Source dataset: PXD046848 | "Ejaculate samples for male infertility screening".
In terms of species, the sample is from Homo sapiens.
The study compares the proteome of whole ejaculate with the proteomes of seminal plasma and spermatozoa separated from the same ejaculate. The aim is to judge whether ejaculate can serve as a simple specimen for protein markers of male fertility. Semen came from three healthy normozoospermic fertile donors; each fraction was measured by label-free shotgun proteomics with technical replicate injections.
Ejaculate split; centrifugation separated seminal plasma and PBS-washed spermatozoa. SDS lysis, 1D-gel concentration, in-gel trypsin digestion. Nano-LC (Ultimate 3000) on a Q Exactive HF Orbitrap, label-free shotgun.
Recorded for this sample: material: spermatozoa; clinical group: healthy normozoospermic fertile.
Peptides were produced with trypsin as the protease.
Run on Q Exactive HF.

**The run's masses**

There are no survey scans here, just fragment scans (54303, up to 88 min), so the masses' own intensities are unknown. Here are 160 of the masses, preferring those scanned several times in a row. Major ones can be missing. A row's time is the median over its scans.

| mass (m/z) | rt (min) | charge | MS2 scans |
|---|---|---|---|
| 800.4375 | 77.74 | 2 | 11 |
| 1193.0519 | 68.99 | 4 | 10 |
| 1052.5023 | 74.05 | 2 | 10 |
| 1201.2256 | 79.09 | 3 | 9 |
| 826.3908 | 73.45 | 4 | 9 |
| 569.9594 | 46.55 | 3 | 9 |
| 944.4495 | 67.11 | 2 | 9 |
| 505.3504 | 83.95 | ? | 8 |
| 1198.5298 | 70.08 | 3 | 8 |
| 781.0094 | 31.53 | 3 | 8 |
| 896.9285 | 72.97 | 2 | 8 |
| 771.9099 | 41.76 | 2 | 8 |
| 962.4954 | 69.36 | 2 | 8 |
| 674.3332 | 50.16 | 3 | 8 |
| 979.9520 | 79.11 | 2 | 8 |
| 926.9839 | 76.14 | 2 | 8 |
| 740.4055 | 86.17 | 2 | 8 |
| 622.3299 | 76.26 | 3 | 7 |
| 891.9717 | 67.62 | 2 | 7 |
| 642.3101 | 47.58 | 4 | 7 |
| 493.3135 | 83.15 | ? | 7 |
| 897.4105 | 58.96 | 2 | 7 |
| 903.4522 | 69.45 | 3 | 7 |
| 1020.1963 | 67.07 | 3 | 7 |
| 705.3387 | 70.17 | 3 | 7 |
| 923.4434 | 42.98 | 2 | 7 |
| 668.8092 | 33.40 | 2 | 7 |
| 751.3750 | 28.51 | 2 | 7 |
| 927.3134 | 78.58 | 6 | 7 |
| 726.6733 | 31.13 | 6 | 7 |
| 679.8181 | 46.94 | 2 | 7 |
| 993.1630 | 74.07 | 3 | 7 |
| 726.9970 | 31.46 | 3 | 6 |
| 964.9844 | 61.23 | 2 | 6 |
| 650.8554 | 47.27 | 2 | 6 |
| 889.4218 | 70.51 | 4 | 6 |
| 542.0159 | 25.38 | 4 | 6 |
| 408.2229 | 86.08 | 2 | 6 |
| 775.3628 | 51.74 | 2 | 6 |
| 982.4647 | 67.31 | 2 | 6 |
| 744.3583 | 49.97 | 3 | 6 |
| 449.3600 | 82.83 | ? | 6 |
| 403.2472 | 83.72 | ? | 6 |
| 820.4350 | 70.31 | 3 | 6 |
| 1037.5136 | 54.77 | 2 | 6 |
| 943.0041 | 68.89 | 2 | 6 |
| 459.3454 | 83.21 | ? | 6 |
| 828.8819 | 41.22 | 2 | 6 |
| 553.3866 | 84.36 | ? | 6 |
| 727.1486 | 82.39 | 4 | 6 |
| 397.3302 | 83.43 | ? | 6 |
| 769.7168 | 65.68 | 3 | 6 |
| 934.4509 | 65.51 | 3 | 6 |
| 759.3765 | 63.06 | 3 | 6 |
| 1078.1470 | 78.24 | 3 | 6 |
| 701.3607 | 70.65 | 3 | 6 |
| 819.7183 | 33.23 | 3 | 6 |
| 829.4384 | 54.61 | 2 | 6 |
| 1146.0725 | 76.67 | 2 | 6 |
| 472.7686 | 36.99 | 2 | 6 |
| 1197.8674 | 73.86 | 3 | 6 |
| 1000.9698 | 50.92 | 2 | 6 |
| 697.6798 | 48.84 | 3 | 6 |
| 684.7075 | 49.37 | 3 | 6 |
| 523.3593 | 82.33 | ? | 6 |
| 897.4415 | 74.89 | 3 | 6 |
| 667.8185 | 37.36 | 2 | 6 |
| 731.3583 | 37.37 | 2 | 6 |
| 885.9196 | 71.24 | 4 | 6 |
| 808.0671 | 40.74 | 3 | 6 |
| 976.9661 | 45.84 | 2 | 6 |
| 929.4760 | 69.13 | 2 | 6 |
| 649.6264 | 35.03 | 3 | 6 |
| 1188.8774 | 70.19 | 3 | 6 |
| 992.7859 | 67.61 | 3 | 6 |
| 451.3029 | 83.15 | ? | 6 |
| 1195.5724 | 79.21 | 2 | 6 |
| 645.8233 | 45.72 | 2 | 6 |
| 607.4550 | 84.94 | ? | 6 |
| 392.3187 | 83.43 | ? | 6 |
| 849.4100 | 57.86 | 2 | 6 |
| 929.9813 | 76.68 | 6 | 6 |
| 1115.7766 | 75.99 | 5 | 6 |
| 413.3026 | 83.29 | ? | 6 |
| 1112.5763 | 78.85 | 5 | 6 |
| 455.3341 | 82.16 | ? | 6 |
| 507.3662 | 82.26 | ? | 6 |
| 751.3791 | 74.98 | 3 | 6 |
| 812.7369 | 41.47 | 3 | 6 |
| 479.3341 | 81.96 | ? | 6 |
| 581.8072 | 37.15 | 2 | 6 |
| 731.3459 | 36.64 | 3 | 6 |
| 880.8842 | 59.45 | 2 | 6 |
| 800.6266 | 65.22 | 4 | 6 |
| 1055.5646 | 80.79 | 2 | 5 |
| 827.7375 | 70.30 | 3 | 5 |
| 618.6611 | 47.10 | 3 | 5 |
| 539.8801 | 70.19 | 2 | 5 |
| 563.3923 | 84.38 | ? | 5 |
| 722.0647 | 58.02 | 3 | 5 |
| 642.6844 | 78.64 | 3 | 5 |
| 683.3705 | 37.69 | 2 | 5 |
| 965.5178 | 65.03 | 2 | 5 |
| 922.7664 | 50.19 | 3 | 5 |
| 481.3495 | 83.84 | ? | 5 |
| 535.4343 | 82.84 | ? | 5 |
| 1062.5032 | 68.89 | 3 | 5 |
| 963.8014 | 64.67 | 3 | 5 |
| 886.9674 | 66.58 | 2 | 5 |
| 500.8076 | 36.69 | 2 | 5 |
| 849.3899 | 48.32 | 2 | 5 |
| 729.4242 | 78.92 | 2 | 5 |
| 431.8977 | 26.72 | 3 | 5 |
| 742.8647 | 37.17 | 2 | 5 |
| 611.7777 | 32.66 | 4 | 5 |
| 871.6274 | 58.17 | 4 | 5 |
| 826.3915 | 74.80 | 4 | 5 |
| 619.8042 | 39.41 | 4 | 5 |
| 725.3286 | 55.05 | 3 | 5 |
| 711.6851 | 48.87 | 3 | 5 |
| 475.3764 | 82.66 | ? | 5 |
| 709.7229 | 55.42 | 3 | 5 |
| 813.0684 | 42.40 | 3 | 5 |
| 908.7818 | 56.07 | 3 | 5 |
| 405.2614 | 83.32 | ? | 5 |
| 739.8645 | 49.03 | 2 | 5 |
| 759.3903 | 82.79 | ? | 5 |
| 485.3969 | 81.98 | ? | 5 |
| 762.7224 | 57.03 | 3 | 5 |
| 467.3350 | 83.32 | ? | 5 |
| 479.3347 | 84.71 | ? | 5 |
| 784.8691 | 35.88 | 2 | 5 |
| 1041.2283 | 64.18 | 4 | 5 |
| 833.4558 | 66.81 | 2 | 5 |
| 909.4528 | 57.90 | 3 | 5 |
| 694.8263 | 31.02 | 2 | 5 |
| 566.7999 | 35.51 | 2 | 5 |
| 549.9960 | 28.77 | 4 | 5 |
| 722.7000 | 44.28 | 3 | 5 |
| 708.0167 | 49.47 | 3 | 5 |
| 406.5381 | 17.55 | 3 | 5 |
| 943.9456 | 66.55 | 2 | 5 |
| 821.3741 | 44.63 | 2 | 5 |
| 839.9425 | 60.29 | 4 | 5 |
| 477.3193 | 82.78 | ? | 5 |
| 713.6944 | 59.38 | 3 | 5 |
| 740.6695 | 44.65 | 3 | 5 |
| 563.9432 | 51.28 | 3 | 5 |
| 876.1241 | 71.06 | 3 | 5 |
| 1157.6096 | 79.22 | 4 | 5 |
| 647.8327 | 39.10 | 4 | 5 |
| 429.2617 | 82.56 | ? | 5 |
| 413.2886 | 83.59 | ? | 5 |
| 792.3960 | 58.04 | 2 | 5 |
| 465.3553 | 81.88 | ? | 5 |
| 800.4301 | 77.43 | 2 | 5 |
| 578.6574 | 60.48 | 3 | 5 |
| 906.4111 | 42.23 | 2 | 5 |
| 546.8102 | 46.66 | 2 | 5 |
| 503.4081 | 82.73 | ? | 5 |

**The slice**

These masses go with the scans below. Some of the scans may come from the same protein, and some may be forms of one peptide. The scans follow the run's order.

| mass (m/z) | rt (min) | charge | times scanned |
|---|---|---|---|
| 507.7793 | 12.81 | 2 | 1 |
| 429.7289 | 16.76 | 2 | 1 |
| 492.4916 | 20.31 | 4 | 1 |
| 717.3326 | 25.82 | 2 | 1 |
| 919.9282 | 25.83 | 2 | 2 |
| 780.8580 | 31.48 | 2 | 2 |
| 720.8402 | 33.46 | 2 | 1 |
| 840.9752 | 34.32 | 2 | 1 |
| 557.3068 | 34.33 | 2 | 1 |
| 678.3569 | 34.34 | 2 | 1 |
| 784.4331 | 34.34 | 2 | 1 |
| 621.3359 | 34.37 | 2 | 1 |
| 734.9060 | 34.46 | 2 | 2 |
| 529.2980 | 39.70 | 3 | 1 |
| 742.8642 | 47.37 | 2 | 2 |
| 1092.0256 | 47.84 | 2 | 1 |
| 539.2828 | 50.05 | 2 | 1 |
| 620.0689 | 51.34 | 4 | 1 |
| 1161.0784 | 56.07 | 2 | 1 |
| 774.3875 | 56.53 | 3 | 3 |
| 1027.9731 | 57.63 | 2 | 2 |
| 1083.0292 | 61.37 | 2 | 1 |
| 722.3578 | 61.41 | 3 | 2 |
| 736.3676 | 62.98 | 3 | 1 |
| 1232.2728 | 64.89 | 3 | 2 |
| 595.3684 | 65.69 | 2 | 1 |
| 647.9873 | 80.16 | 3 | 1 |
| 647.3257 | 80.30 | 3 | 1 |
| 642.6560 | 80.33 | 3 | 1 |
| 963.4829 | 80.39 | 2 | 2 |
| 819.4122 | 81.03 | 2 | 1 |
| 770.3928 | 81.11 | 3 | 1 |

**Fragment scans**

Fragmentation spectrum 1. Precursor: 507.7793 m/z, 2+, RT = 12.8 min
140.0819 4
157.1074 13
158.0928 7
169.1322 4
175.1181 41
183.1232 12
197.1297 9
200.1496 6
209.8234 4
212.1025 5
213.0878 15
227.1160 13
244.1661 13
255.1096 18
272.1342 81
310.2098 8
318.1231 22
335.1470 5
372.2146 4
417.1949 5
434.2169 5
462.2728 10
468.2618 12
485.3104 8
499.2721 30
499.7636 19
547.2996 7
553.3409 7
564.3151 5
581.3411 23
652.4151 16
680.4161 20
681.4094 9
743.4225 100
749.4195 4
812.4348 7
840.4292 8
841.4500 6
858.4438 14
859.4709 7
ID: RDPVLVC[Carbamidomethyl]R
ID confidence: very high, 99%
Runners-up: none found
Peak identities:
- 157.1074: y1-18
- 158.0928: y1-17
- 169.1322: int(PV-28)
- 175.1181: y1
- 197.1297: int(PV)
- 213.0878: int(DP)
- 255.1096: b2-17
- 272.1342: b2
- 310.2098: int(PVL)
- 318.1231: y2-17
- 335.1470: y2
- 372.2146: y6^2
- 417.1949: y3-17
- 434.2169: y3
- 468.2618: b4
- 499.2721: parent-17^2
- 547.2996: y4
- 553.3409: a5
- 564.3151: b5-17
- 581.3411: b5
- 652.4151: a6
- 680.4161: b6
- 743.4225: y6
- 840.4292: b7
- 858.4438: y7

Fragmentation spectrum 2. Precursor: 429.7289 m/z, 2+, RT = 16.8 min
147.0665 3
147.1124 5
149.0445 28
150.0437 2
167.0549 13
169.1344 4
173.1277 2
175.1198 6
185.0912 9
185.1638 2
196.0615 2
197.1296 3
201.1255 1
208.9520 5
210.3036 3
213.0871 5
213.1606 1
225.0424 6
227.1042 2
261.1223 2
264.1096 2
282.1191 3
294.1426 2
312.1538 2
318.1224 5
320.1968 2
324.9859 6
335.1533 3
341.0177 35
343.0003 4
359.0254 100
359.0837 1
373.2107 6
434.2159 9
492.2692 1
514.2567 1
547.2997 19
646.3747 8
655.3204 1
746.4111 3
Against scan 1, this peptide measures about 156.10 Da lighter. Shared peaks include that scan's y1, y2, y3 and y4. Moved by the same mass: that scan's b4 to 312.1538 (b3 here).
ID: DPVLVC[Carbamidomethyl]R
ID confidence: very high, 99%
Runners-up: none found
Peak identities:
- 175.1198: y1
- 185.0912: a2
- 213.0871: b2
- 294.1426: b3-18
- 312.1538: b3
- 318.1224: y2-17
- 335.1533: y2
- 434.2159: y3
- 547.2997: y4
- 646.3747: y5

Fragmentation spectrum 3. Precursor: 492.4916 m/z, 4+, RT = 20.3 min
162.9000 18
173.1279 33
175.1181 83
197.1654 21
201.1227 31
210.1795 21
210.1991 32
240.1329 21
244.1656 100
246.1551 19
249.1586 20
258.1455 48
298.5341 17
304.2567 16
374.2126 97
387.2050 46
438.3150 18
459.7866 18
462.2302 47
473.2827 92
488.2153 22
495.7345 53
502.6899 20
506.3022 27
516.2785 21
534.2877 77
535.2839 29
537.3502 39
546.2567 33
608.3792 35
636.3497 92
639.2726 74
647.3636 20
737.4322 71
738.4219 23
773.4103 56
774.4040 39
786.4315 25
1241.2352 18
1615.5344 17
ID: KEYILNDTGC[Carbamidomethyl]HYVGAAR
ID confidence: very high, 99%
Runners-up: none found
Peak identities:
- 175.1181: y1
- 240.1329: b2-18
- 246.1551: y2
- 258.1455: b2
- 374.2126: y4
- 387.2050: y7^2
- 473.2827: y5
- 495.7345: y9^2
- 516.2785: b4-18
- 534.2877: b4
- 546.2567: y10^2
- 636.3497: y6
- 647.3636: b5
- 773.4103: y7

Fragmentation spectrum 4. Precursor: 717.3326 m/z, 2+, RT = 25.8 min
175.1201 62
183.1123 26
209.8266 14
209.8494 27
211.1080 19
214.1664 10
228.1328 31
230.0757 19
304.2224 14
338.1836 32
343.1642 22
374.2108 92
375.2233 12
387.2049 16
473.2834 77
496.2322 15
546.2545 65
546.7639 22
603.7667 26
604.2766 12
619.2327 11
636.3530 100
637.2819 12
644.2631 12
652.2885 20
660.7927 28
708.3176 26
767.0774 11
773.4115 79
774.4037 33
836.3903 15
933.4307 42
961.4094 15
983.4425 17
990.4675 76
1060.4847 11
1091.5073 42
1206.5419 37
Against scan 3, this peptide measures about 533.29 Da lighter. The peaks in common include that scan's y1, y4, y5, y6, y7, y7^2 and y10^2.
ID: LNDTGC[Carbamidomethyl]HYVGAAR
ID confidence: very high, 99%
Runners-up: none found
Peak identities:
- 175.1201: y1
- 211.1080: b2-17
- 228.1328: b2
- 230.0757: int(ND)
- 343.1642: b3
- 374.2108: y4
- 387.2049: y7^2
- 473.2834: y5
- 546.2545: y10^2
- 603.7667: y11^2
- 636.3530: y6
- 652.2885: y12-17^2
- 660.7927: y12^2
- 708.3176: parent-18^2
- 773.4115: y7
- 933.4307: y8
- 990.4675: y9
- 1091.5073: y10
- 1206.5419: y11

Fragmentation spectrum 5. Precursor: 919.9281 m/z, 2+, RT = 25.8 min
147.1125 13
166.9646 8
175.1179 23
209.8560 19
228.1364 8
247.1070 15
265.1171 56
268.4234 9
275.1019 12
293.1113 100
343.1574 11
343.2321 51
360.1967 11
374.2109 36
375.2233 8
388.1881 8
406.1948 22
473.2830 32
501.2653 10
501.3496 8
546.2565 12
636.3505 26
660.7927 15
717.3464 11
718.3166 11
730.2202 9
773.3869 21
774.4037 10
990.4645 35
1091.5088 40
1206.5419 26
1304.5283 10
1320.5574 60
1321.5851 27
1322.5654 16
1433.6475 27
Relative to scan 3, this peptide measures about 128.10 Da lighter. Recurring here: that scan's y1, y4, y5, y6 and y10^2. Shifted by that mass: scan 3's b4 to 406.1948 (b3 here).
ID: EYILNDTGC[Carbamidomethyl]HYVGAAR
ID confidence: very high, 99%
Runners-up: none found
Peak identities:
- 175.1179: y1
- 228.1364: int(LN)
- 265.1171: a2
- 275.1019: b2-18
- 293.1113: b2
- 374.2109: y4
- 388.1881: b3-18
- 406.1948: b3
- 473.2830: y5
- 501.2653: b4-18
- 546.2565: y10^2
- 636.3505: y6
- 660.7927: y12^2
- 717.3464: y13^2
- 990.4645: y9
- 1091.5088: y10
- 1206.5419: y11
- 1320.5574: y12
- 1433.6475: y13

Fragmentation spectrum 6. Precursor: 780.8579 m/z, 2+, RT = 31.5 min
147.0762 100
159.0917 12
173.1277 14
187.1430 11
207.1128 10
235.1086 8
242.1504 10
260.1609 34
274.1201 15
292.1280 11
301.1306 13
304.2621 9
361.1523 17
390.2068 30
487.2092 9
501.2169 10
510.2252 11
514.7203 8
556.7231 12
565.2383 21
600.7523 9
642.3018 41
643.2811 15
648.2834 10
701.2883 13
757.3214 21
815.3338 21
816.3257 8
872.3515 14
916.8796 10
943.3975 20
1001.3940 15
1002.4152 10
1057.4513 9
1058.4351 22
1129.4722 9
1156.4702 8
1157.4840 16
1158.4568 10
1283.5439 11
ID: TPSDHYNWQATLQ
ID confidence: very high, 99%
Runners-up: none found
Peak identities:
- 147.0762: y1
- 159.0917: imm W
- 242.1504: y2-18
- 260.1609: y2
- 301.1306: int(HY)
- 501.2169: b8^2
- 556.7231: b9-17^2
- 565.2383: b9^2
- 600.7523: b10^2
- 701.2883: b6
- 815.3338: b7
- 1129.4722: b9
- 1283.5439: b11-18

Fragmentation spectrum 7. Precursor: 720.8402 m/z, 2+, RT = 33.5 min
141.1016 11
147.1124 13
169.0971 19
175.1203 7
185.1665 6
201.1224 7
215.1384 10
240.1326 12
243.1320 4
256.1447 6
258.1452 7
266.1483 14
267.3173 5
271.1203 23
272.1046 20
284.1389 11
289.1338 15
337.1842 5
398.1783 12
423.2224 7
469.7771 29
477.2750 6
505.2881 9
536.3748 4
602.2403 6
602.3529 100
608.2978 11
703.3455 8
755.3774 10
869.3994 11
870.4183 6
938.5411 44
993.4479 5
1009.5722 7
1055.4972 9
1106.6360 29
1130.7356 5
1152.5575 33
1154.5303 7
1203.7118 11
ID: C[Carbamidomethyl]KPWNFGQFEK
ID confidence: very high, 99%
Runners-up: none found
Peak identities:
- 147.1124: y1
- 258.1452: y2-18
- 271.1203: b2-18
- 272.1046: b2-17
- 289.1338: b2
- 423.2224: y3
- 608.2978: y5
- 755.3774: y6
- 869.3994: y7
- 1055.4972: y8
- 1152.5575: y9

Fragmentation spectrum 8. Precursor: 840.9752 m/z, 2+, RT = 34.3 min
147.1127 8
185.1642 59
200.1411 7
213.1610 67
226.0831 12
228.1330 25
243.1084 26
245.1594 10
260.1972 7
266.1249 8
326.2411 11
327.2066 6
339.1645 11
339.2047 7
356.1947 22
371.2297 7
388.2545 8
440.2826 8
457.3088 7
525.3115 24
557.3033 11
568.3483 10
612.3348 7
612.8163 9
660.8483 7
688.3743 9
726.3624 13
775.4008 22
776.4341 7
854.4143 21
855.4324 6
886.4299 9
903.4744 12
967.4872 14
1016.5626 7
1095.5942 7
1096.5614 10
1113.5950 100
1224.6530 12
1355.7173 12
ID: LVLNQPLQSYHQLK
ID confidence: very high, 99%
Runners-up: none found
Peak identities:
- 147.1127: y1
- 185.1642: a2
- 213.1610: b2
- 228.1330: int(LN)
- 243.1084: int(NQ)
- 260.1972: y2
- 266.1249: int(HQ)
- 326.2411: b3
- 339.2047: int(QPL)
- 356.1947: int(LNQ)
- 371.2297: y3-17
- 388.2545: y3
- 440.2826: b4
- 525.3115: y4
- 557.3033: y9^2
- 568.3483: b5
- 612.3348: y10-18^2
- 612.8163: y10-17^2
- 688.3743: y5
- 775.4008: y6
- 886.4299: y7-17
- 903.4744: y7
- 1016.5626: y8
- 1095.5942: y9-18
- 1096.5614: y9-17
- 1113.5950: y9
- 1224.6530: y10-17
- 1355.7173: y11

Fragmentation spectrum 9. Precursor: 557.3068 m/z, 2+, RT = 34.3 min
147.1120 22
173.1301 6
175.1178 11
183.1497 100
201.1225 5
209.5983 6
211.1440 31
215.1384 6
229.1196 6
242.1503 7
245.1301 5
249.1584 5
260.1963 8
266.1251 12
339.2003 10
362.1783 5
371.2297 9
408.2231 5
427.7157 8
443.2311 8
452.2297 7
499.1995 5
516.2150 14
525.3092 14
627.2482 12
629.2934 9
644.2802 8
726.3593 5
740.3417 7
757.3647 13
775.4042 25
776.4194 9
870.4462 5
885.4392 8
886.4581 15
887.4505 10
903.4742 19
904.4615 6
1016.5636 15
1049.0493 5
Compared with scan 8, the neutral mass is about 567.34 Da lighter. Recurring here: scan 8's y1, y2, y4, y6, y7 and y8.
ID: PLQSYHQLK
ID confidence: very high, 99%
Runners-up: none found
Peak identities:
- 147.1120: y1
- 183.1497: a2
- 211.1440: b2
- 242.1503: int(LQ)
- 260.1963: y2
- 266.1251: int(HQ)
- 339.2003: b3
- 371.2297: y3-17
- 408.2231: b4-18
- 427.7157: b7^2
- 443.2311: y7-18^2
- 452.2297: y7^2
- 516.2150: int(QSYH)
- 525.3092: y4
- 726.3593: b6
- 775.4042: y6
- 886.4581: y7-17
- 903.4742: y7
- 1016.5636: y8

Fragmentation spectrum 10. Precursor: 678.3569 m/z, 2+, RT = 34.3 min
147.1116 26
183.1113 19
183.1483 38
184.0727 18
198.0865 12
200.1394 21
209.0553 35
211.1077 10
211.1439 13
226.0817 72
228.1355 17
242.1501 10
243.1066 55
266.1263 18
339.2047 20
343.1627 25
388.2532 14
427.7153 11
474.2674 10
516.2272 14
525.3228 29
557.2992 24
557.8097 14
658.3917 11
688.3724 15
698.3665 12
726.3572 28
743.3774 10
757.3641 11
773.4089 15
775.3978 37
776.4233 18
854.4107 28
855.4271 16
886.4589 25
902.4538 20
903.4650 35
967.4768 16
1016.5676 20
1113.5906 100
Compared with scan 9, the neutral mass is about 242.10 Da heavier. The peaks in common include that scan's y1, y6, y7 and y8.
ID: NQPLQSYHQLK
ID confidence: very high, 99%
Runners-up: none found
Peak identities:
- 147.1116: y1
- 183.1483: int(PL-28)
- 211.1439: int(PL)
- 226.0817: b2-17
- 242.1501: int(LQ)
- 243.1066: b2
- 388.2532: y3
- 525.3228: y4
- 557.2992: y9^2
- 688.3724: y5
- 775.3978: y6
- 886.4589: y7-17
- 903.4650: y7
- 1016.5676: y8
- 1113.5906: y9

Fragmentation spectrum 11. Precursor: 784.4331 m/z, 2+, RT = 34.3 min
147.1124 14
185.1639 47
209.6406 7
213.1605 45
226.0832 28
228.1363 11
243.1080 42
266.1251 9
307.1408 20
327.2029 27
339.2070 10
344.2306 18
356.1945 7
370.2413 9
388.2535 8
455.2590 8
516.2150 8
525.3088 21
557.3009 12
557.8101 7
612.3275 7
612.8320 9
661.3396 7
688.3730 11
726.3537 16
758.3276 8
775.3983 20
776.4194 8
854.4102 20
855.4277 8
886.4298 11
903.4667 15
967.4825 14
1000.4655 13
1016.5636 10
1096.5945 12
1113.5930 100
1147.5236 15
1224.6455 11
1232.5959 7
Against scan 8, this peptide measures about 113.08 Da lighter. Recurring here: that scan's y3, y4, y5, y6, y7, y8, y9 and y9^2. Moved by the same mass: that scan's b3 to 213.1605 (b2 here), b4 to 327.2029 (b3 here), b5 to 455.2590 (b4 here).
ID: VLNQPLQSYHQLK
ID confidence: very high, 99%
Runners-up: none found
Peak identities:
- 147.1124: y1
- 185.1639: a2
- 213.1605: b2
- 243.1080: int(NQ)
- 266.1251: int(HQ)
- 327.2029: b3
- 370.2413: y3-18
- 388.2535: y3
- 455.2590: b4
- 516.2150: int(QSYH)
- 525.3088: y4
- 557.3009: y9^2
- 612.3275: y10-18^2
- 612.8320: y10-17^2
- 688.3730: y5
- 726.3537: int(PLQSYH)
- 775.3983: y6
- 776.4194: b7-17
- 886.4298: y7-17
- 903.4667: y7
- 1016.5636: y8
- 1096.5945: y9-17
- 1113.5930: y9
- 1224.6455: y10-17

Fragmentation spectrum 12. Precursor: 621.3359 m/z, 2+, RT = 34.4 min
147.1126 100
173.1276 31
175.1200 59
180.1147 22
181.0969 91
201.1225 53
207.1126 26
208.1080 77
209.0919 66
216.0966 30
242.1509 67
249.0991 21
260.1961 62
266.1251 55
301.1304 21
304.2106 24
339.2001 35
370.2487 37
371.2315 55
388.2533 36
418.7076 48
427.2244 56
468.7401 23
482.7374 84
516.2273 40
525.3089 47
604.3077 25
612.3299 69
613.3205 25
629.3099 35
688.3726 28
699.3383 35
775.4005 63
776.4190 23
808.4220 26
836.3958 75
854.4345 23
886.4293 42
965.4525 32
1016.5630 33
Against scan 10, the neutral mass is about 114.04 Da lighter. Shared peaks include that scan's y1, y3, y5, y6 and y8.
ID: QPLQSYHQLK
ID confidence: very high, 99%
Runners-up: none found
Peak identities:
- 147.1126: y1
- 208.1080: b2-18
- 209.0919: b2-17
- 216.0966: int(QS)
- 260.1961: y2
- 266.1251: int(HQ)
- 301.1304: int(YH)
- 339.2001: b3
- 371.2315: y3-17
- 388.2533: y3
- 418.7076: b7-18^2
- 482.7374: b8-18^2
- 525.3089: y4
- 612.3299: parent-18^2
- 688.3726: y5
- 699.3383: b6-18
- 775.4005: y6
- 836.3958: b7-18
- 886.4293: y7-17
- 965.4525: b8-17
- 1016.5630: y8

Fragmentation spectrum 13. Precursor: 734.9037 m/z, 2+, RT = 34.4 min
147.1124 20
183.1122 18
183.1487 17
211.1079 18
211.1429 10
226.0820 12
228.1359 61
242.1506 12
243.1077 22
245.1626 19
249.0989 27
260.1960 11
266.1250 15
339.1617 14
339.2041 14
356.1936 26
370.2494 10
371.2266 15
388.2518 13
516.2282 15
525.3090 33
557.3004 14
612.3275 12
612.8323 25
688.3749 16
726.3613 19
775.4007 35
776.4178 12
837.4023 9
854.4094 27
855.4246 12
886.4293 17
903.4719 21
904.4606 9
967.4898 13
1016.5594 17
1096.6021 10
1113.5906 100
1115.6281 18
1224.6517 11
Against scan 11, this peptide measures about 99.06 Da lighter. The peaks in common include scan 11's y3, y4, y5, y6, y7, y8, y9 and y9^2. Moved by the same mass: that scan's b4 to 356.1936 (b3 here).
ID: LNQPLQSYHQLK
ID confidence: very high, 99%
Runners-up: none found
Peak identities:
- 147.1124: y1
- 183.1487: int(PL-28)
- 211.1079: b2-17
- 211.1429: int(PL)
- 228.1359: b2
- 242.1506: int(LQ)
- 243.1077: int(NQ)
- 260.1960: y2
- 266.1250: int(HQ)
- 339.1617: b3-17
- 339.2041: int(QPL)
- 356.1936: b3
- 371.2266: y3-17
- 388.2518: y3
- 525.3090: y4
- 557.3004: y9^2
- 612.3275: y10-18^2
- 612.8323: y10-17^2
- 688.3749: y5
- 775.4007: y6
- 886.4293: y7-17
- 903.4719: y7
- 1016.5594: y8
- 1113.5906: y9
- 1224.6517: y10-17

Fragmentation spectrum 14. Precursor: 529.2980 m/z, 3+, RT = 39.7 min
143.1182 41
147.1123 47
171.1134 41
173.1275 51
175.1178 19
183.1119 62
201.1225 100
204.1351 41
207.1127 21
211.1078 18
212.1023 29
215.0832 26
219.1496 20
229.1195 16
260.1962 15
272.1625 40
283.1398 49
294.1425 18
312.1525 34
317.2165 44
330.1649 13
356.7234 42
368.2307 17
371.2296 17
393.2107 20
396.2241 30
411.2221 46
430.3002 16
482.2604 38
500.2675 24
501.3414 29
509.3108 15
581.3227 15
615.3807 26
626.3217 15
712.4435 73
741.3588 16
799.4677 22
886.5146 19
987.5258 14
ID: EVTVAVTSSPNAILGK
ID confidence: very high, 99%
Runners-up: none found
Peak identities:
- 143.1182: int(VA-28)
- 147.1123: y1
- 171.1134: int(VA)
- 201.1225: a2
- 204.1351: y2
- 211.1078: b2-18
- 212.1023: int(PN)
- 229.1195: b2
- 272.1625: int(TVA)
- 283.1398: int(PNA)
- 312.1525: b3-18
- 317.2165: y3
- 330.1649: b3
- 356.7234: y7^2
- 371.2296: int(VTVA)
- 396.2241: int(PNAI)
- 411.2221: b4-18
- 430.3002: y4
- 482.2604: b5-18
- 500.2675: b5
- 501.3414: y5
- 509.3108: int(PNAIL)
- 581.3227: b6-18
- 615.3807: y6
- 712.4435: y7
- 799.4677: y8
- 886.5146: y9

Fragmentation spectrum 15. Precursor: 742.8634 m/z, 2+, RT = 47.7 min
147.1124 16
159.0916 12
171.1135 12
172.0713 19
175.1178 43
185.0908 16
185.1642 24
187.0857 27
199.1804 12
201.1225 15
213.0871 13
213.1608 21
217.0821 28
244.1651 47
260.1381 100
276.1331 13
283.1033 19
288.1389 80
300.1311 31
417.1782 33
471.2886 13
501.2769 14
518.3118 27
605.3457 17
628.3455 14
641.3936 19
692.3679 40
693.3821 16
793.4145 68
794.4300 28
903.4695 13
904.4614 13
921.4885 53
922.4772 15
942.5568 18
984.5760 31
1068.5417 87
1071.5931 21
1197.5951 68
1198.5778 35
ID: TWEFQTSSPVFR
ID confidence: very high, 99%
Runners-up: none found
Peak identities:
- 159.0916: imm W
- 175.1178: y1
- 185.0908: int(SP)
- 260.1381: a2
- 276.1331: int(FQ)
- 288.1389: b2
- 417.1782: b3
- 501.2769: y4-17
- 518.3118: y4
- 605.3457: y5
- 692.3679: y6
- 793.4145: y7
- 903.4695: y8-18
- 904.4614: y8-17
- 921.4885: y8
- 1068.5417: y9
- 1197.5951: y10

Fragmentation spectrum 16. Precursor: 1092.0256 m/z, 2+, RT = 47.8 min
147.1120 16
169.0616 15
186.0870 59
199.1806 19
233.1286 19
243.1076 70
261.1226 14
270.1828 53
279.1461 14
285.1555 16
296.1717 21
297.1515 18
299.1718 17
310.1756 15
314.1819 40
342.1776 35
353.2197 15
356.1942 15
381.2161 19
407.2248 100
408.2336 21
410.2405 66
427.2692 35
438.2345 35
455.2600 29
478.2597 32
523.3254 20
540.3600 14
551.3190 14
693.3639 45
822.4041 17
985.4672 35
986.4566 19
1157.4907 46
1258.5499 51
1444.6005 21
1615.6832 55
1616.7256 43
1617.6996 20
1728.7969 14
ID: GQGVLIGNWTGDYEGGTAPYK
ID confidence: very high, 99%
Runners-up: none found
Peak identities:
- 147.1120: y1
- 169.0616: b2-17
- 186.0870: b2
- 233.1286: int(PY-28)
- 243.1076: b3
- 261.1226: int(PY)
- 270.1828: int(GVL)
- 285.1555: int(QGV)
- 310.1756: y2
- 314.1819: a4
- 342.1776: b4
- 407.2248: y3
- 438.2345: b5-17
- 455.2600: b5
- 478.2597: y4
- 551.3190: b6-17
- 693.3639: y7
- 822.4041: y8
- 985.4672: y9
- 1157.4907: y11
- 1258.5499: y12
- 1615.6832: y15
- 1728.7969: y16

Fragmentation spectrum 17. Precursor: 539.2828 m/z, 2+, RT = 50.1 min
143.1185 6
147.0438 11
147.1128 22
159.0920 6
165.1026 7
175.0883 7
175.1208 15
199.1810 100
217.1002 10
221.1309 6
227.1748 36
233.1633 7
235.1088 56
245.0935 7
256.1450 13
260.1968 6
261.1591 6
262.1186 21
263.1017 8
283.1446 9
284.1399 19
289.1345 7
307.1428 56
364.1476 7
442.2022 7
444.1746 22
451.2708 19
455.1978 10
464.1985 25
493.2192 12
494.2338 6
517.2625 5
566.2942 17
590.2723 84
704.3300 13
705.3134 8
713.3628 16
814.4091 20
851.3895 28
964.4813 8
ID: LLFNPWC[Carbamidomethyl]K
ID confidence: very high, 99%
Runners-up: none found
Peak identities:
- 147.1128: y1
- 159.0920: imm W
- 199.1810: a2
- 227.1748: b2
- 233.1633: int(LF-28)
- 256.1450: int(PW-28)
- 261.1591: int(LF)
- 262.1186: int(FN)
- 284.1399: int(PW)
- 289.1345: y2-18
- 307.1428: y2
- 493.2192: y3
- 590.2723: y4
- 704.3300: y5
- 851.3895: y6
- 964.4813: y7

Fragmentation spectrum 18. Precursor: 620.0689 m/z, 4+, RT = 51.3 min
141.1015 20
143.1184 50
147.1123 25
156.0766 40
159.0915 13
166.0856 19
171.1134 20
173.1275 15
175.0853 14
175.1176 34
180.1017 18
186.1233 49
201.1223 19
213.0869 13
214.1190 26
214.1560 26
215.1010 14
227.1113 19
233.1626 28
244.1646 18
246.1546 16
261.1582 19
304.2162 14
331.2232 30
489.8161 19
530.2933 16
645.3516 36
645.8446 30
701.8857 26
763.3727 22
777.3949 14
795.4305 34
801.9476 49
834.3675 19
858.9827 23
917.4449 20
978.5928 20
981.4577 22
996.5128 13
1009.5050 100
ID: NVLDC[Carbamidomethyl]C[Carbamidomethyl]ISLLTESSLKPTDRR
ID confidence: high, 90%
Runners-up: none found
Peak identities:
- 175.1176: y1
- 186.1233: a2
- 214.1190: b2
- 331.2232: y2
- 530.2933: y9^2
- 645.3516: y11^2
- 701.8857: y12^2
- 801.9476: y14^2
- 917.4449: b16^2
- 1009.5050: y17-18^2

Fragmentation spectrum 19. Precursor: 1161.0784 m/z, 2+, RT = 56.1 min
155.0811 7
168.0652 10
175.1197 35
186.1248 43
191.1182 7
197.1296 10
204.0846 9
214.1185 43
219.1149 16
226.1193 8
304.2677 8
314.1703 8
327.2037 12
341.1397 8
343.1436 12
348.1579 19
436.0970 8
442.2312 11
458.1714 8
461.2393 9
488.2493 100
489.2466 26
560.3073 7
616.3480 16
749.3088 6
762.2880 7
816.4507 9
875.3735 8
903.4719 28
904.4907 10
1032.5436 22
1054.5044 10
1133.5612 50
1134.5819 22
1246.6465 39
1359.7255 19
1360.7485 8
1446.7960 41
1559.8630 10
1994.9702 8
ID: NVLDC[Carbamidomethyl]C[Carbamidomethyl]ISLLTESSLKPTDR
ID confidence: very high, 99%
Runners-up: none found
Peak identities:
- 175.1197: y1
- 186.1248: a2
- 214.1185: b2
- 327.2037: b3
- 436.0970: int(DC[Carbamidomethyl]C[Carbamidomethyl])
- 442.2312: b4
- 488.2493: y4
- 616.3480: y5
- 762.2880: b6
- 816.4507: y7
- 875.3735: b7
- 903.4719: y8
- 1032.5436: y9
- 1054.5044: y18^2
- 1133.5612: y10
- 1246.6465: y11
- 1359.7255: y12
- 1446.7960: y13
- 1559.8630: y14
- 1994.9702: y17

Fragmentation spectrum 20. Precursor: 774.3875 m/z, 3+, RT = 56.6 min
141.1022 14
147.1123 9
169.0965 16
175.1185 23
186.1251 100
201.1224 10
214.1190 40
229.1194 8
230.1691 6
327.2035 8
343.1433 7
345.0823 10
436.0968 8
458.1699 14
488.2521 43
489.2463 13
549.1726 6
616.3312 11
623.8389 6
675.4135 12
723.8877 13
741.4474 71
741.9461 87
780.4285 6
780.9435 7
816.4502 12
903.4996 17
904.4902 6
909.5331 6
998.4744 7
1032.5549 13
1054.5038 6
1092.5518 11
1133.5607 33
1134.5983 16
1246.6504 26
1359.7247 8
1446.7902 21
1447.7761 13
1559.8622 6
The same neutral mass as scan 19, in a different charge state and at about the same time. Shared peaks include scan 19's y4, y7, y10, y11, y12, y13, y14 and y18^2.
ID: NVLDC[Carbamidomethyl]C[Carbamidomethyl]ISLLTESSLKPTDR
ID confidence: very high, 99%
Runners-up: none found
Peak identities:
- 175.1185: y1
- 186.1251: a2
- 201.1224: int(IS)
- 214.1190: b2
- 327.2035: b3
- 488.2521: y4
- 549.1726: int(LDC[Carbamidomethyl]C[Carbamidomethyl])
- 616.3312: y5
- 623.8389: y11^2
- 723.8877: y13^2
- 780.4285: y14^2
- 816.4502: y7
- 903.4996: y8
- 1054.5038: y18^2
- 1133.5607: y10
- 1246.6504: y11
- 1359.7247: y12
- 1446.7902: y13
- 1559.8622: y14

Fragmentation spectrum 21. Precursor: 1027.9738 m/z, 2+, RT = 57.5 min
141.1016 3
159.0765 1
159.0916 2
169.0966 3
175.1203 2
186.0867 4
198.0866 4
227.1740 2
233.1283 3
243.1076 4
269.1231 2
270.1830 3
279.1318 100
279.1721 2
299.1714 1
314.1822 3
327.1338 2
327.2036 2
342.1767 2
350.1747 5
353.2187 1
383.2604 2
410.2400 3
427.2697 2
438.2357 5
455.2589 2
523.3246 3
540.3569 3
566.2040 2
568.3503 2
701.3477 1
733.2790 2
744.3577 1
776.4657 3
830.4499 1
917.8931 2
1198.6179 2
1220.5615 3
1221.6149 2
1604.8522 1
Against scan 16, this peptide measures about 128.10 Da lighter. The peaks in common include that scan's b2, b3, b4 and b5.
ID: GQGVLIGNWTGDYEGGTAPY
ID confidence: high, 90%
Runners-up: none found
Peak identities:
- 141.1016: int(AP-28)
- 159.0765: int(TG)
- 159.0916: imm W
- 169.0966: int(AP)
- 186.0867: b2
- 227.1740: int(LI)
- 243.1076: b3
- 270.1830: int(GVL)
- 279.1318: y2
- 314.1822: a4
- 342.1767: b4
- 350.1747: y3
- 438.2357: b5-17
- 455.2589: b5
- 568.3503: b6

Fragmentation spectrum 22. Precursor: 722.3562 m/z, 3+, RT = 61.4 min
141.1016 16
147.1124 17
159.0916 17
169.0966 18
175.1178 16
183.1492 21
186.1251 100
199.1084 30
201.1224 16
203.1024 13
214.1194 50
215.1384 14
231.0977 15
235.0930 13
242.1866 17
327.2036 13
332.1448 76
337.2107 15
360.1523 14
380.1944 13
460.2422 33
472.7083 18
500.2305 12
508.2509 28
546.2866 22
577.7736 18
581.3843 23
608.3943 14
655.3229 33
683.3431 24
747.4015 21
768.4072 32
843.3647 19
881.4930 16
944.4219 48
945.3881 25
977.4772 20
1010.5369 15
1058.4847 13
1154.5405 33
Compared with scan 20, this peptide measures about 156.09 Da lighter. Recurring here: that scan's b2 and b3. Moved by the same mass: scan 20's y5 to 460.2422 (y4 here), y10 to 977.4772 (y9 here).
ID: NVLDC[Carbamidomethyl]C[Carbamidomethyl]ISLLTESSLKPTD
ID confidence: high, 90%
Runners-up: none found
Peak identities:
- 186.1251: a2
- 214.1194: b2
- 235.0930: y2
- 327.2036: b3
- 332.1448: y3
- 460.2422: y4
- 945.3881: b8-17
- 977.4772: y9

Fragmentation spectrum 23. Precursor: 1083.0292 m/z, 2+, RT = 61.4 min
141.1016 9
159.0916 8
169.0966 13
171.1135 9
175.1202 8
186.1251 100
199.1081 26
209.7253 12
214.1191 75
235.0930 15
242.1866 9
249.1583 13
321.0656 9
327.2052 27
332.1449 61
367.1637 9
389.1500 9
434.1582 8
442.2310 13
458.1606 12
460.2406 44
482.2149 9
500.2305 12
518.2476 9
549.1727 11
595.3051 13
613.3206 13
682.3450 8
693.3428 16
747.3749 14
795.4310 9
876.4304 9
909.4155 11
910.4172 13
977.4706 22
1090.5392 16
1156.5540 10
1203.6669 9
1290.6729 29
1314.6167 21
The same neutral mass as scan 22, in a different charge state and at about the same time. Shared peaks include scan 22's b2, b3, y2, y3, y4 and y9.
ID: NVLDC[Carbamidomethyl]C[Carbamidomethyl]ISLLTESSLKPTD
ID confidence: very high, 99%
Runners-up: none found
Peak identities:
- 171.1135: int(PT-28)
- 186.1251: a2
- 199.1081: int(PT)
- 214.1191: b2
- 235.0930: y2
- 242.1866: int(LK)
- 327.2052: b3
- 332.1449: y3
- 389.1500: int(LDC[Carbamidomethyl])
- 442.2310: b4
- 460.2406: y4
- 876.4304: y8
- 977.4706: y9
- 1290.6729: y12

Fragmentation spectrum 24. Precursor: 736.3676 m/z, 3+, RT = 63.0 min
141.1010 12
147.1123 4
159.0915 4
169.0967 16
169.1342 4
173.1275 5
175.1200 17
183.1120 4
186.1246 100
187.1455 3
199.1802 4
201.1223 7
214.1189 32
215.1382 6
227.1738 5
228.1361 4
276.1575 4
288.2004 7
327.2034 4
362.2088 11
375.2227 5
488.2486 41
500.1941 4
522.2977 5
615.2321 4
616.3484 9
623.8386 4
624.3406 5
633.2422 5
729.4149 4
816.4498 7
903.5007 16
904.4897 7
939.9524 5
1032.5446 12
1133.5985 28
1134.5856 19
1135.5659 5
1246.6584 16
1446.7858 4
Compared with scan 20, this peptide measures about 114.06 Da lighter. The peaks in common include scan 20's y1, y4, y7, y8, y11, y11^2 and y13.
ID: VLDC[Carbamidomethyl]C[Carbamidomethyl]ISLLTESSLKPTDR
ID confidence: very high, 99%
Runners-up: none found
Peak identities:
- 175.1200: y1
- 327.2034: int(KPT)
- 488.2486: y4
- 616.3484: y5
- 623.8386: y11^2
- 624.3406: y11^2 M+1
- 729.4149: y6
- 816.4498: y7
- 903.5007: y8
- 1032.5446: y9
- 1133.5985: y10
- 1246.6584: y11
- 1446.7858: y13

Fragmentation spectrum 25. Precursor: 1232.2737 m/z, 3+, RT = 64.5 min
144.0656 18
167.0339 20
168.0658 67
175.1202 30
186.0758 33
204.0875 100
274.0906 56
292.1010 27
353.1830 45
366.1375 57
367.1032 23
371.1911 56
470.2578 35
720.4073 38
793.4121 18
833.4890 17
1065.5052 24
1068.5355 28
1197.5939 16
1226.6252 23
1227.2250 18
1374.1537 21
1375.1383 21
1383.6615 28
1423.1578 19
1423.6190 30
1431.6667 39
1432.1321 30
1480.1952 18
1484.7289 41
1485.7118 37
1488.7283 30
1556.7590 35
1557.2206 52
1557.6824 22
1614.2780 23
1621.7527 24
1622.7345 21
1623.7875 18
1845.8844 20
Against scan 15, this peptide measures about 2210.09 Da heavier. Recurring here: that scan's y1, y7, y9 and y10.
ID: ELQVLHIDFLNQDNAVSHHTWEFQTSSPVFR
ID confidence: very high, 99%
Runners-up: none found
Peak identities:
- 175.1202: y1
- 353.1830: b3-18
- 371.1911: b3
- 470.2578: b4
- 720.4073: b6
- 793.4121: y7
- 833.4890: b7
- 1065.5052: y18^2
- 1068.5355: y9
- 1197.5939: y10
- 1374.1537: y23^2
- 1383.6615: y11
- 1423.1578: y24-17^2
- 1431.6667: y24^2
- 1484.7289: y12
- 1556.7590: y26^2
- 1621.7527: y13
- 1845.8844: y15

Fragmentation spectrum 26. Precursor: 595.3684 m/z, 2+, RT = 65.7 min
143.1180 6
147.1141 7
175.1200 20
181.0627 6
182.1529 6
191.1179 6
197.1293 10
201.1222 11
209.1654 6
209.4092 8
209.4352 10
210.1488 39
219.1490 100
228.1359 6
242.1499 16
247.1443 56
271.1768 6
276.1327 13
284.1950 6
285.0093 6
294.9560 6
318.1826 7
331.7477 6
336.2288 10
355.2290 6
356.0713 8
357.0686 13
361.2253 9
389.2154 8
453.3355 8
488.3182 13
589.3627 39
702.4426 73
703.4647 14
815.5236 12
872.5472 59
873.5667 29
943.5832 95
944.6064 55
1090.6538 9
ID: VFAGILTTVLR
ID confidence: very high, 99%
Runners-up: none found
Peak identities:
- 175.1200: y1
- 201.1222: int(TV)
- 219.1490: a2
- 242.1499: int(AGI)
- 247.1443: b2
- 271.1768: y2-17
- 276.1327: int(FAG)
- 284.1950: int(GIL)
- 318.1826: b3
- 355.2290: int(AGIL)
- 389.2154: int(FAGI)
- 488.3182: y4
- 589.3627: y5
- 702.4426: y6
- 815.5236: y7
- 872.5472: y8
- 943.5832: y9
- 1090.6538: y10

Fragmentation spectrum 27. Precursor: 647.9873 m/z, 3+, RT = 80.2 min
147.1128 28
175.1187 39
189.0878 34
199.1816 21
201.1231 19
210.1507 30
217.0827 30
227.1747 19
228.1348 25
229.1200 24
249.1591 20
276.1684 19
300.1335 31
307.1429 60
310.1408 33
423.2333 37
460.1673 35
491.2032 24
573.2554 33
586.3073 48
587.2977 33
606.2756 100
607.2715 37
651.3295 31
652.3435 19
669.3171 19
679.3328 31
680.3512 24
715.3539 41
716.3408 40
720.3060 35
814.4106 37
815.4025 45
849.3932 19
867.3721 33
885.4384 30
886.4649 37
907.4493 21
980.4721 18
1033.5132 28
ID: SEENILYLLFNPW[Oxidation]C[Carbamidomethyl]K
ID confidence: moderate, 70%
Runners-up: none of these, very low, 30%
Peak identities:
- 147.1128: y1
- 189.0878: a2
- 217.0827: b2
- 307.1429: y2
- 460.1673: b4
- 491.2032: y3-18
- 573.2554: b5
- 606.2756: y4
- 669.3171: b6-17
- 720.3060: y5
- 849.3932: b7
- 867.3721: y6
- 980.4721: y7

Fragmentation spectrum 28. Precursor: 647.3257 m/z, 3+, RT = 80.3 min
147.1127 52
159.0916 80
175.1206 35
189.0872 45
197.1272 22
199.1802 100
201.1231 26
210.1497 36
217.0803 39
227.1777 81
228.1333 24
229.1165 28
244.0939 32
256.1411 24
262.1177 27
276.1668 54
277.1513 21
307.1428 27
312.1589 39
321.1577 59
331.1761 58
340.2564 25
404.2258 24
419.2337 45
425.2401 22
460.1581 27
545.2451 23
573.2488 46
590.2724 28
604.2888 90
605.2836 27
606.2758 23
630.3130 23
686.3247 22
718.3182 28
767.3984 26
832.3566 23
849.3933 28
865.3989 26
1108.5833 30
ID: SEENILYLLFNPWC[Propionamide]K
ID confidence: high, 85%
Runners-up: none of these, very low, 15%
Peak identities:
- 147.1127: y1
- 159.0916: imm W
- 189.0872: a2
- 217.0803: b2
- 321.1577: y2
- 545.2451: int(FNPW)
- 573.2488: b5
- 604.2888: y4
- 849.3933: b7
- 865.3989: y6

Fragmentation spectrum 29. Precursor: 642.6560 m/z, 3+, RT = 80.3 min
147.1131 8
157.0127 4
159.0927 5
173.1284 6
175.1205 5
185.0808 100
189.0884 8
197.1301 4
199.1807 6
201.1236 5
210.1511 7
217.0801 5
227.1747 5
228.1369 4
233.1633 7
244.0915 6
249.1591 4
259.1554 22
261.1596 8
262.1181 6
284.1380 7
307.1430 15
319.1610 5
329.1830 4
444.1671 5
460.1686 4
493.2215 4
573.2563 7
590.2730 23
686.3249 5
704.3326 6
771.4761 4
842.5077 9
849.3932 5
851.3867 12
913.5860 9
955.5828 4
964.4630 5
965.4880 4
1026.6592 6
Compared with scan 28, the neutral mass is about 14.01 Da lighter. Recurring here: scan 28's b2, b5, b7 and y1. Shifted by that mass: that scan's y2 to 307.1430, y4 to 590.2730, y6 to 851.3867.
ID: SEENILYLLFNPWC[Carbamidomethyl]K
ID confidence: very high, 99%
Runners-up: none found
Peak identities:
- 147.1131: y1
- 159.0927: imm W
- 189.0884: a2
- 217.0801: b2
- 307.1430: y2
- 444.1671: int(PWC[Carbamidomethyl])
- 460.1686: b4
- 493.2215: y3
- 573.2563: b5
- 590.2730: y4
- 686.3249: b6
- 849.3932: b7
- 851.3867: y6
- 964.4630: y7

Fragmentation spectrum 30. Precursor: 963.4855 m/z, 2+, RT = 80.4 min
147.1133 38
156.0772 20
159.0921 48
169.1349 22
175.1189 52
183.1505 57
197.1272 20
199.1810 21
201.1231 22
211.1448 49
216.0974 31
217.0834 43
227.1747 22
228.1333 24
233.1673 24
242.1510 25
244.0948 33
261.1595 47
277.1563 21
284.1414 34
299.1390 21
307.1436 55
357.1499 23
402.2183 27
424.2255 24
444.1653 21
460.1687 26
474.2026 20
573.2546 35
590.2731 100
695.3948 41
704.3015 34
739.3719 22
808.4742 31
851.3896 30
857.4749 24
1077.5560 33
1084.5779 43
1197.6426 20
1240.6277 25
The same neutral mass as scan 29, in a different charge state and at about the same time. Recurring here: that scan's b2, b4, b5, y1, y2, y4 and y6.
ID: SEENILYLLFNPWC[Carbamidomethyl]K
ID confidence: high, 90%
Runners-up: none found
Peak identities:
- 147.1133: y1
- 159.0921: imm W
- 217.0834: b2
- 307.1436: y2
- 460.1687: b4
- 573.2546: b5
- 590.2731: y4
- 851.3896: y6
- 1077.5560: y8
- 1240.6277: y9

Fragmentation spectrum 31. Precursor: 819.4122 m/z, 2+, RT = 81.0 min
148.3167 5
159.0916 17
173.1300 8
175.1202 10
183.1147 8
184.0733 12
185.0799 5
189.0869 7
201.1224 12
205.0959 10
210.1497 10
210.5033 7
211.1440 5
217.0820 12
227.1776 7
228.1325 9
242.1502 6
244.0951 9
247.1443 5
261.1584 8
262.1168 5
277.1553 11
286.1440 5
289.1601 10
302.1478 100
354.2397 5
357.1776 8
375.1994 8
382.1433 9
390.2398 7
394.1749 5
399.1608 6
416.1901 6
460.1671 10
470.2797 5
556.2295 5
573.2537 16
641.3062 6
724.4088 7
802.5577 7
Against scan 29, the neutral mass is about 288.14 Da lighter. Shared peaks include that scan's b2, b4 and b5.
ID: SEENILYLLFNPW
ID confidence: very high, 99%
Runners-up: none found
Peak identities:
- 159.0916: imm W
- 189.0869: a2
- 205.0959: y1
- 217.0820: b2
- 228.1325: int(NI)
- 261.1584: int(LF)
- 262.1168: int(FN)
- 277.1553: int(LY)
- 302.1478: y2
- 357.1776: int(ENI)
- 375.1994: int(LFN)
- 390.2398: int(ILY)
- 399.1608: y3-17
- 416.1901: y3
- 460.1671: b4
- 556.2295: b5-17
- 573.2537: b5

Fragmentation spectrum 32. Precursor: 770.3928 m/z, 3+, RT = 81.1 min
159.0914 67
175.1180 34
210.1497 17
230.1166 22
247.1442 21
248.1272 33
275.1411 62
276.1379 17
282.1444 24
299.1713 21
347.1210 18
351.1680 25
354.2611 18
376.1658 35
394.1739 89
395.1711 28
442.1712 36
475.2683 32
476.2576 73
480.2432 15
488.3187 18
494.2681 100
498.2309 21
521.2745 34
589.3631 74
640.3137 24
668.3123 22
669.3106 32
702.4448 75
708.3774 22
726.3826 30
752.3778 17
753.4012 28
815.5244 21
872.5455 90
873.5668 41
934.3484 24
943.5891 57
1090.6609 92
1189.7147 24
Relative to scan 26, the neutral mass is about 1119.43 Da heavier. Recurring here: that scan's y1, y4, y5, y6, y7, y8, y9 and y10.
ID: [Gln->pyro-Glu]-QAVC[Carbamidomethyl]FGQC[Carbamidomethyl]WVFAGILTTVLR
ID confidence: very high, 99%
Runners-up: none found
Peak identities:
- 159.0914: imm W
- 175.1180: y1
- 247.1442: int(VF)
- 282.1444: b3
- 442.1712: b4
- 488.3187: y4
- 589.3631: y5
- 702.4448: y6
- 815.5244: y7
- 872.5455: y8
- 934.3484: b8
- 943.5891: y9
- 1090.6609: y10
- 1189.7147: y11

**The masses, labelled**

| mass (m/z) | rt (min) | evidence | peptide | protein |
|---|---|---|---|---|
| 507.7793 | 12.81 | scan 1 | RDPVLVC[Carbamidomethyl]R | TGM4 |
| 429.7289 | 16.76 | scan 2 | DPVLVC[Carbamidomethyl]R | TGM4 |
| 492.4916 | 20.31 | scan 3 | KEYILNDTGC[Carbamidomethyl]HYVGAAR | TGM4 |
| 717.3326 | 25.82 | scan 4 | LNDTGC[Carbamidomethyl]HYVGAAR | TGM4 |
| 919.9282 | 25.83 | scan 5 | EYILNDTGC[Carbamidomethyl]HYVGAAR | TGM4 |
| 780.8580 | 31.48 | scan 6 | TPSDHYNWQATLQ | TGM4 |
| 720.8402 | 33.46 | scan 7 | C[Carbamidomethyl]KPWNFGQFEK | TGM4 |
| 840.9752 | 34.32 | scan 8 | LVLNQPLQSYHQLK | TGM4 |
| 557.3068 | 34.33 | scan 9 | PLQSYHQLK | TGM4 |
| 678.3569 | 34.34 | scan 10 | NQPLQSYHQLK | TGM4 |
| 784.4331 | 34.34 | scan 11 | VLNQPLQSYHQLK | TGM4 |
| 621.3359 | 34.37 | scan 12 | QPLQSYHQLK | TGM4 |
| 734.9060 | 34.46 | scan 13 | LNQPLQSYHQLK | TGM4 |
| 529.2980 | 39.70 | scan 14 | EVTVAVTSSPNAILGK | TGM4 |
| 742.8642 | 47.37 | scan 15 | TWEFQTSSPVFR | TGM4 |
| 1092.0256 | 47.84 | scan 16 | GQGVLIGNWTGDYEGGTAPYK | TGM4 |
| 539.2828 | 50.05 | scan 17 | LLFNPWC[Carbamidomethyl]K | TGM4 |
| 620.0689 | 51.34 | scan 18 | NVLDC[Carbamidomethyl]C[Carbamidomethyl]ISLLTESSLKPTDRR | TGM4 |
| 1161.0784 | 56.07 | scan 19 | NVLDC[Carbamidomethyl]C[Carbamidomethyl]ISLLTESSLKPTDR | TGM4 |
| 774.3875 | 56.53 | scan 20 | NVLDC[Carbamidomethyl]C[Carbamidomethyl]ISLLTESSLKPTDR | TGM4 |
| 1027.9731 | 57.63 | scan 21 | GQGVLIGNWTGDYEGGTAPY | TGM4 |
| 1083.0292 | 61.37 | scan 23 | NVLDC[Carbamidomethyl]C[Carbamidomethyl]ISLLTESSLKPTD | TGM4 |
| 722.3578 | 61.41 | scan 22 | NVLDC[Carbamidomethyl]C[Carbamidomethyl]ISLLTESSLKPTD | TGM4 |
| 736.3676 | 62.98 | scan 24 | VLDC[Carbamidomethyl]C[Carbamidomethyl]ISLLTESSLKPTDR | TGM4 |
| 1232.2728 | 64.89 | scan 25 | ELQVLHIDFLNQDNAVSHHTWEFQTSSPVFR | TGM4 |
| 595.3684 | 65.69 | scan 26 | VFAGILTTVLR | TGM4 |
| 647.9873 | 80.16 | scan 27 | SEENILYLLFNPW[Oxidation]C[Carbamidomethyl]K (uncertain) | TGM4, if the peptide is right |
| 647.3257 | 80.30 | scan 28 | SEENILYLLFNPWC[Propionamide]K | TGM4 |
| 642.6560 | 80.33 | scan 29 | SEENILYLLFNPWC[Carbamidomethyl]K | TGM4 |
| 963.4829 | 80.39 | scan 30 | SEENILYLLFNPWC[Carbamidomethyl]K | TGM4 |
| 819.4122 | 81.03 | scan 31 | SEENILYLLFNPW | TGM4 |
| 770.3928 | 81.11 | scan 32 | [Gln->pyro-Glu]-QAVC[Carbamidomethyl]FGQC[Carbamidomethyl]WVFAGILTTVLR | TGM4 |

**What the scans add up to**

- Scans 1, 2, 3, 4, 5, 6, 7, 8, 9, 10, 11, 12, 13, 14, 15, 16, 17, 18, 19, 20, 21, 22, 23, 24, 25, 26, 28, 29, 30, 31 and 32: 27 peptides of Protein-glutamine gamma-glutamyltransferase 4 (TGM4, P49221). These scans cover residues 7-37, 46-59, 82-94, 100-115, 129-143, 156-172, 176-214, 225-245 and 261-280 of its 684 residues. Scan 27 may belong here too.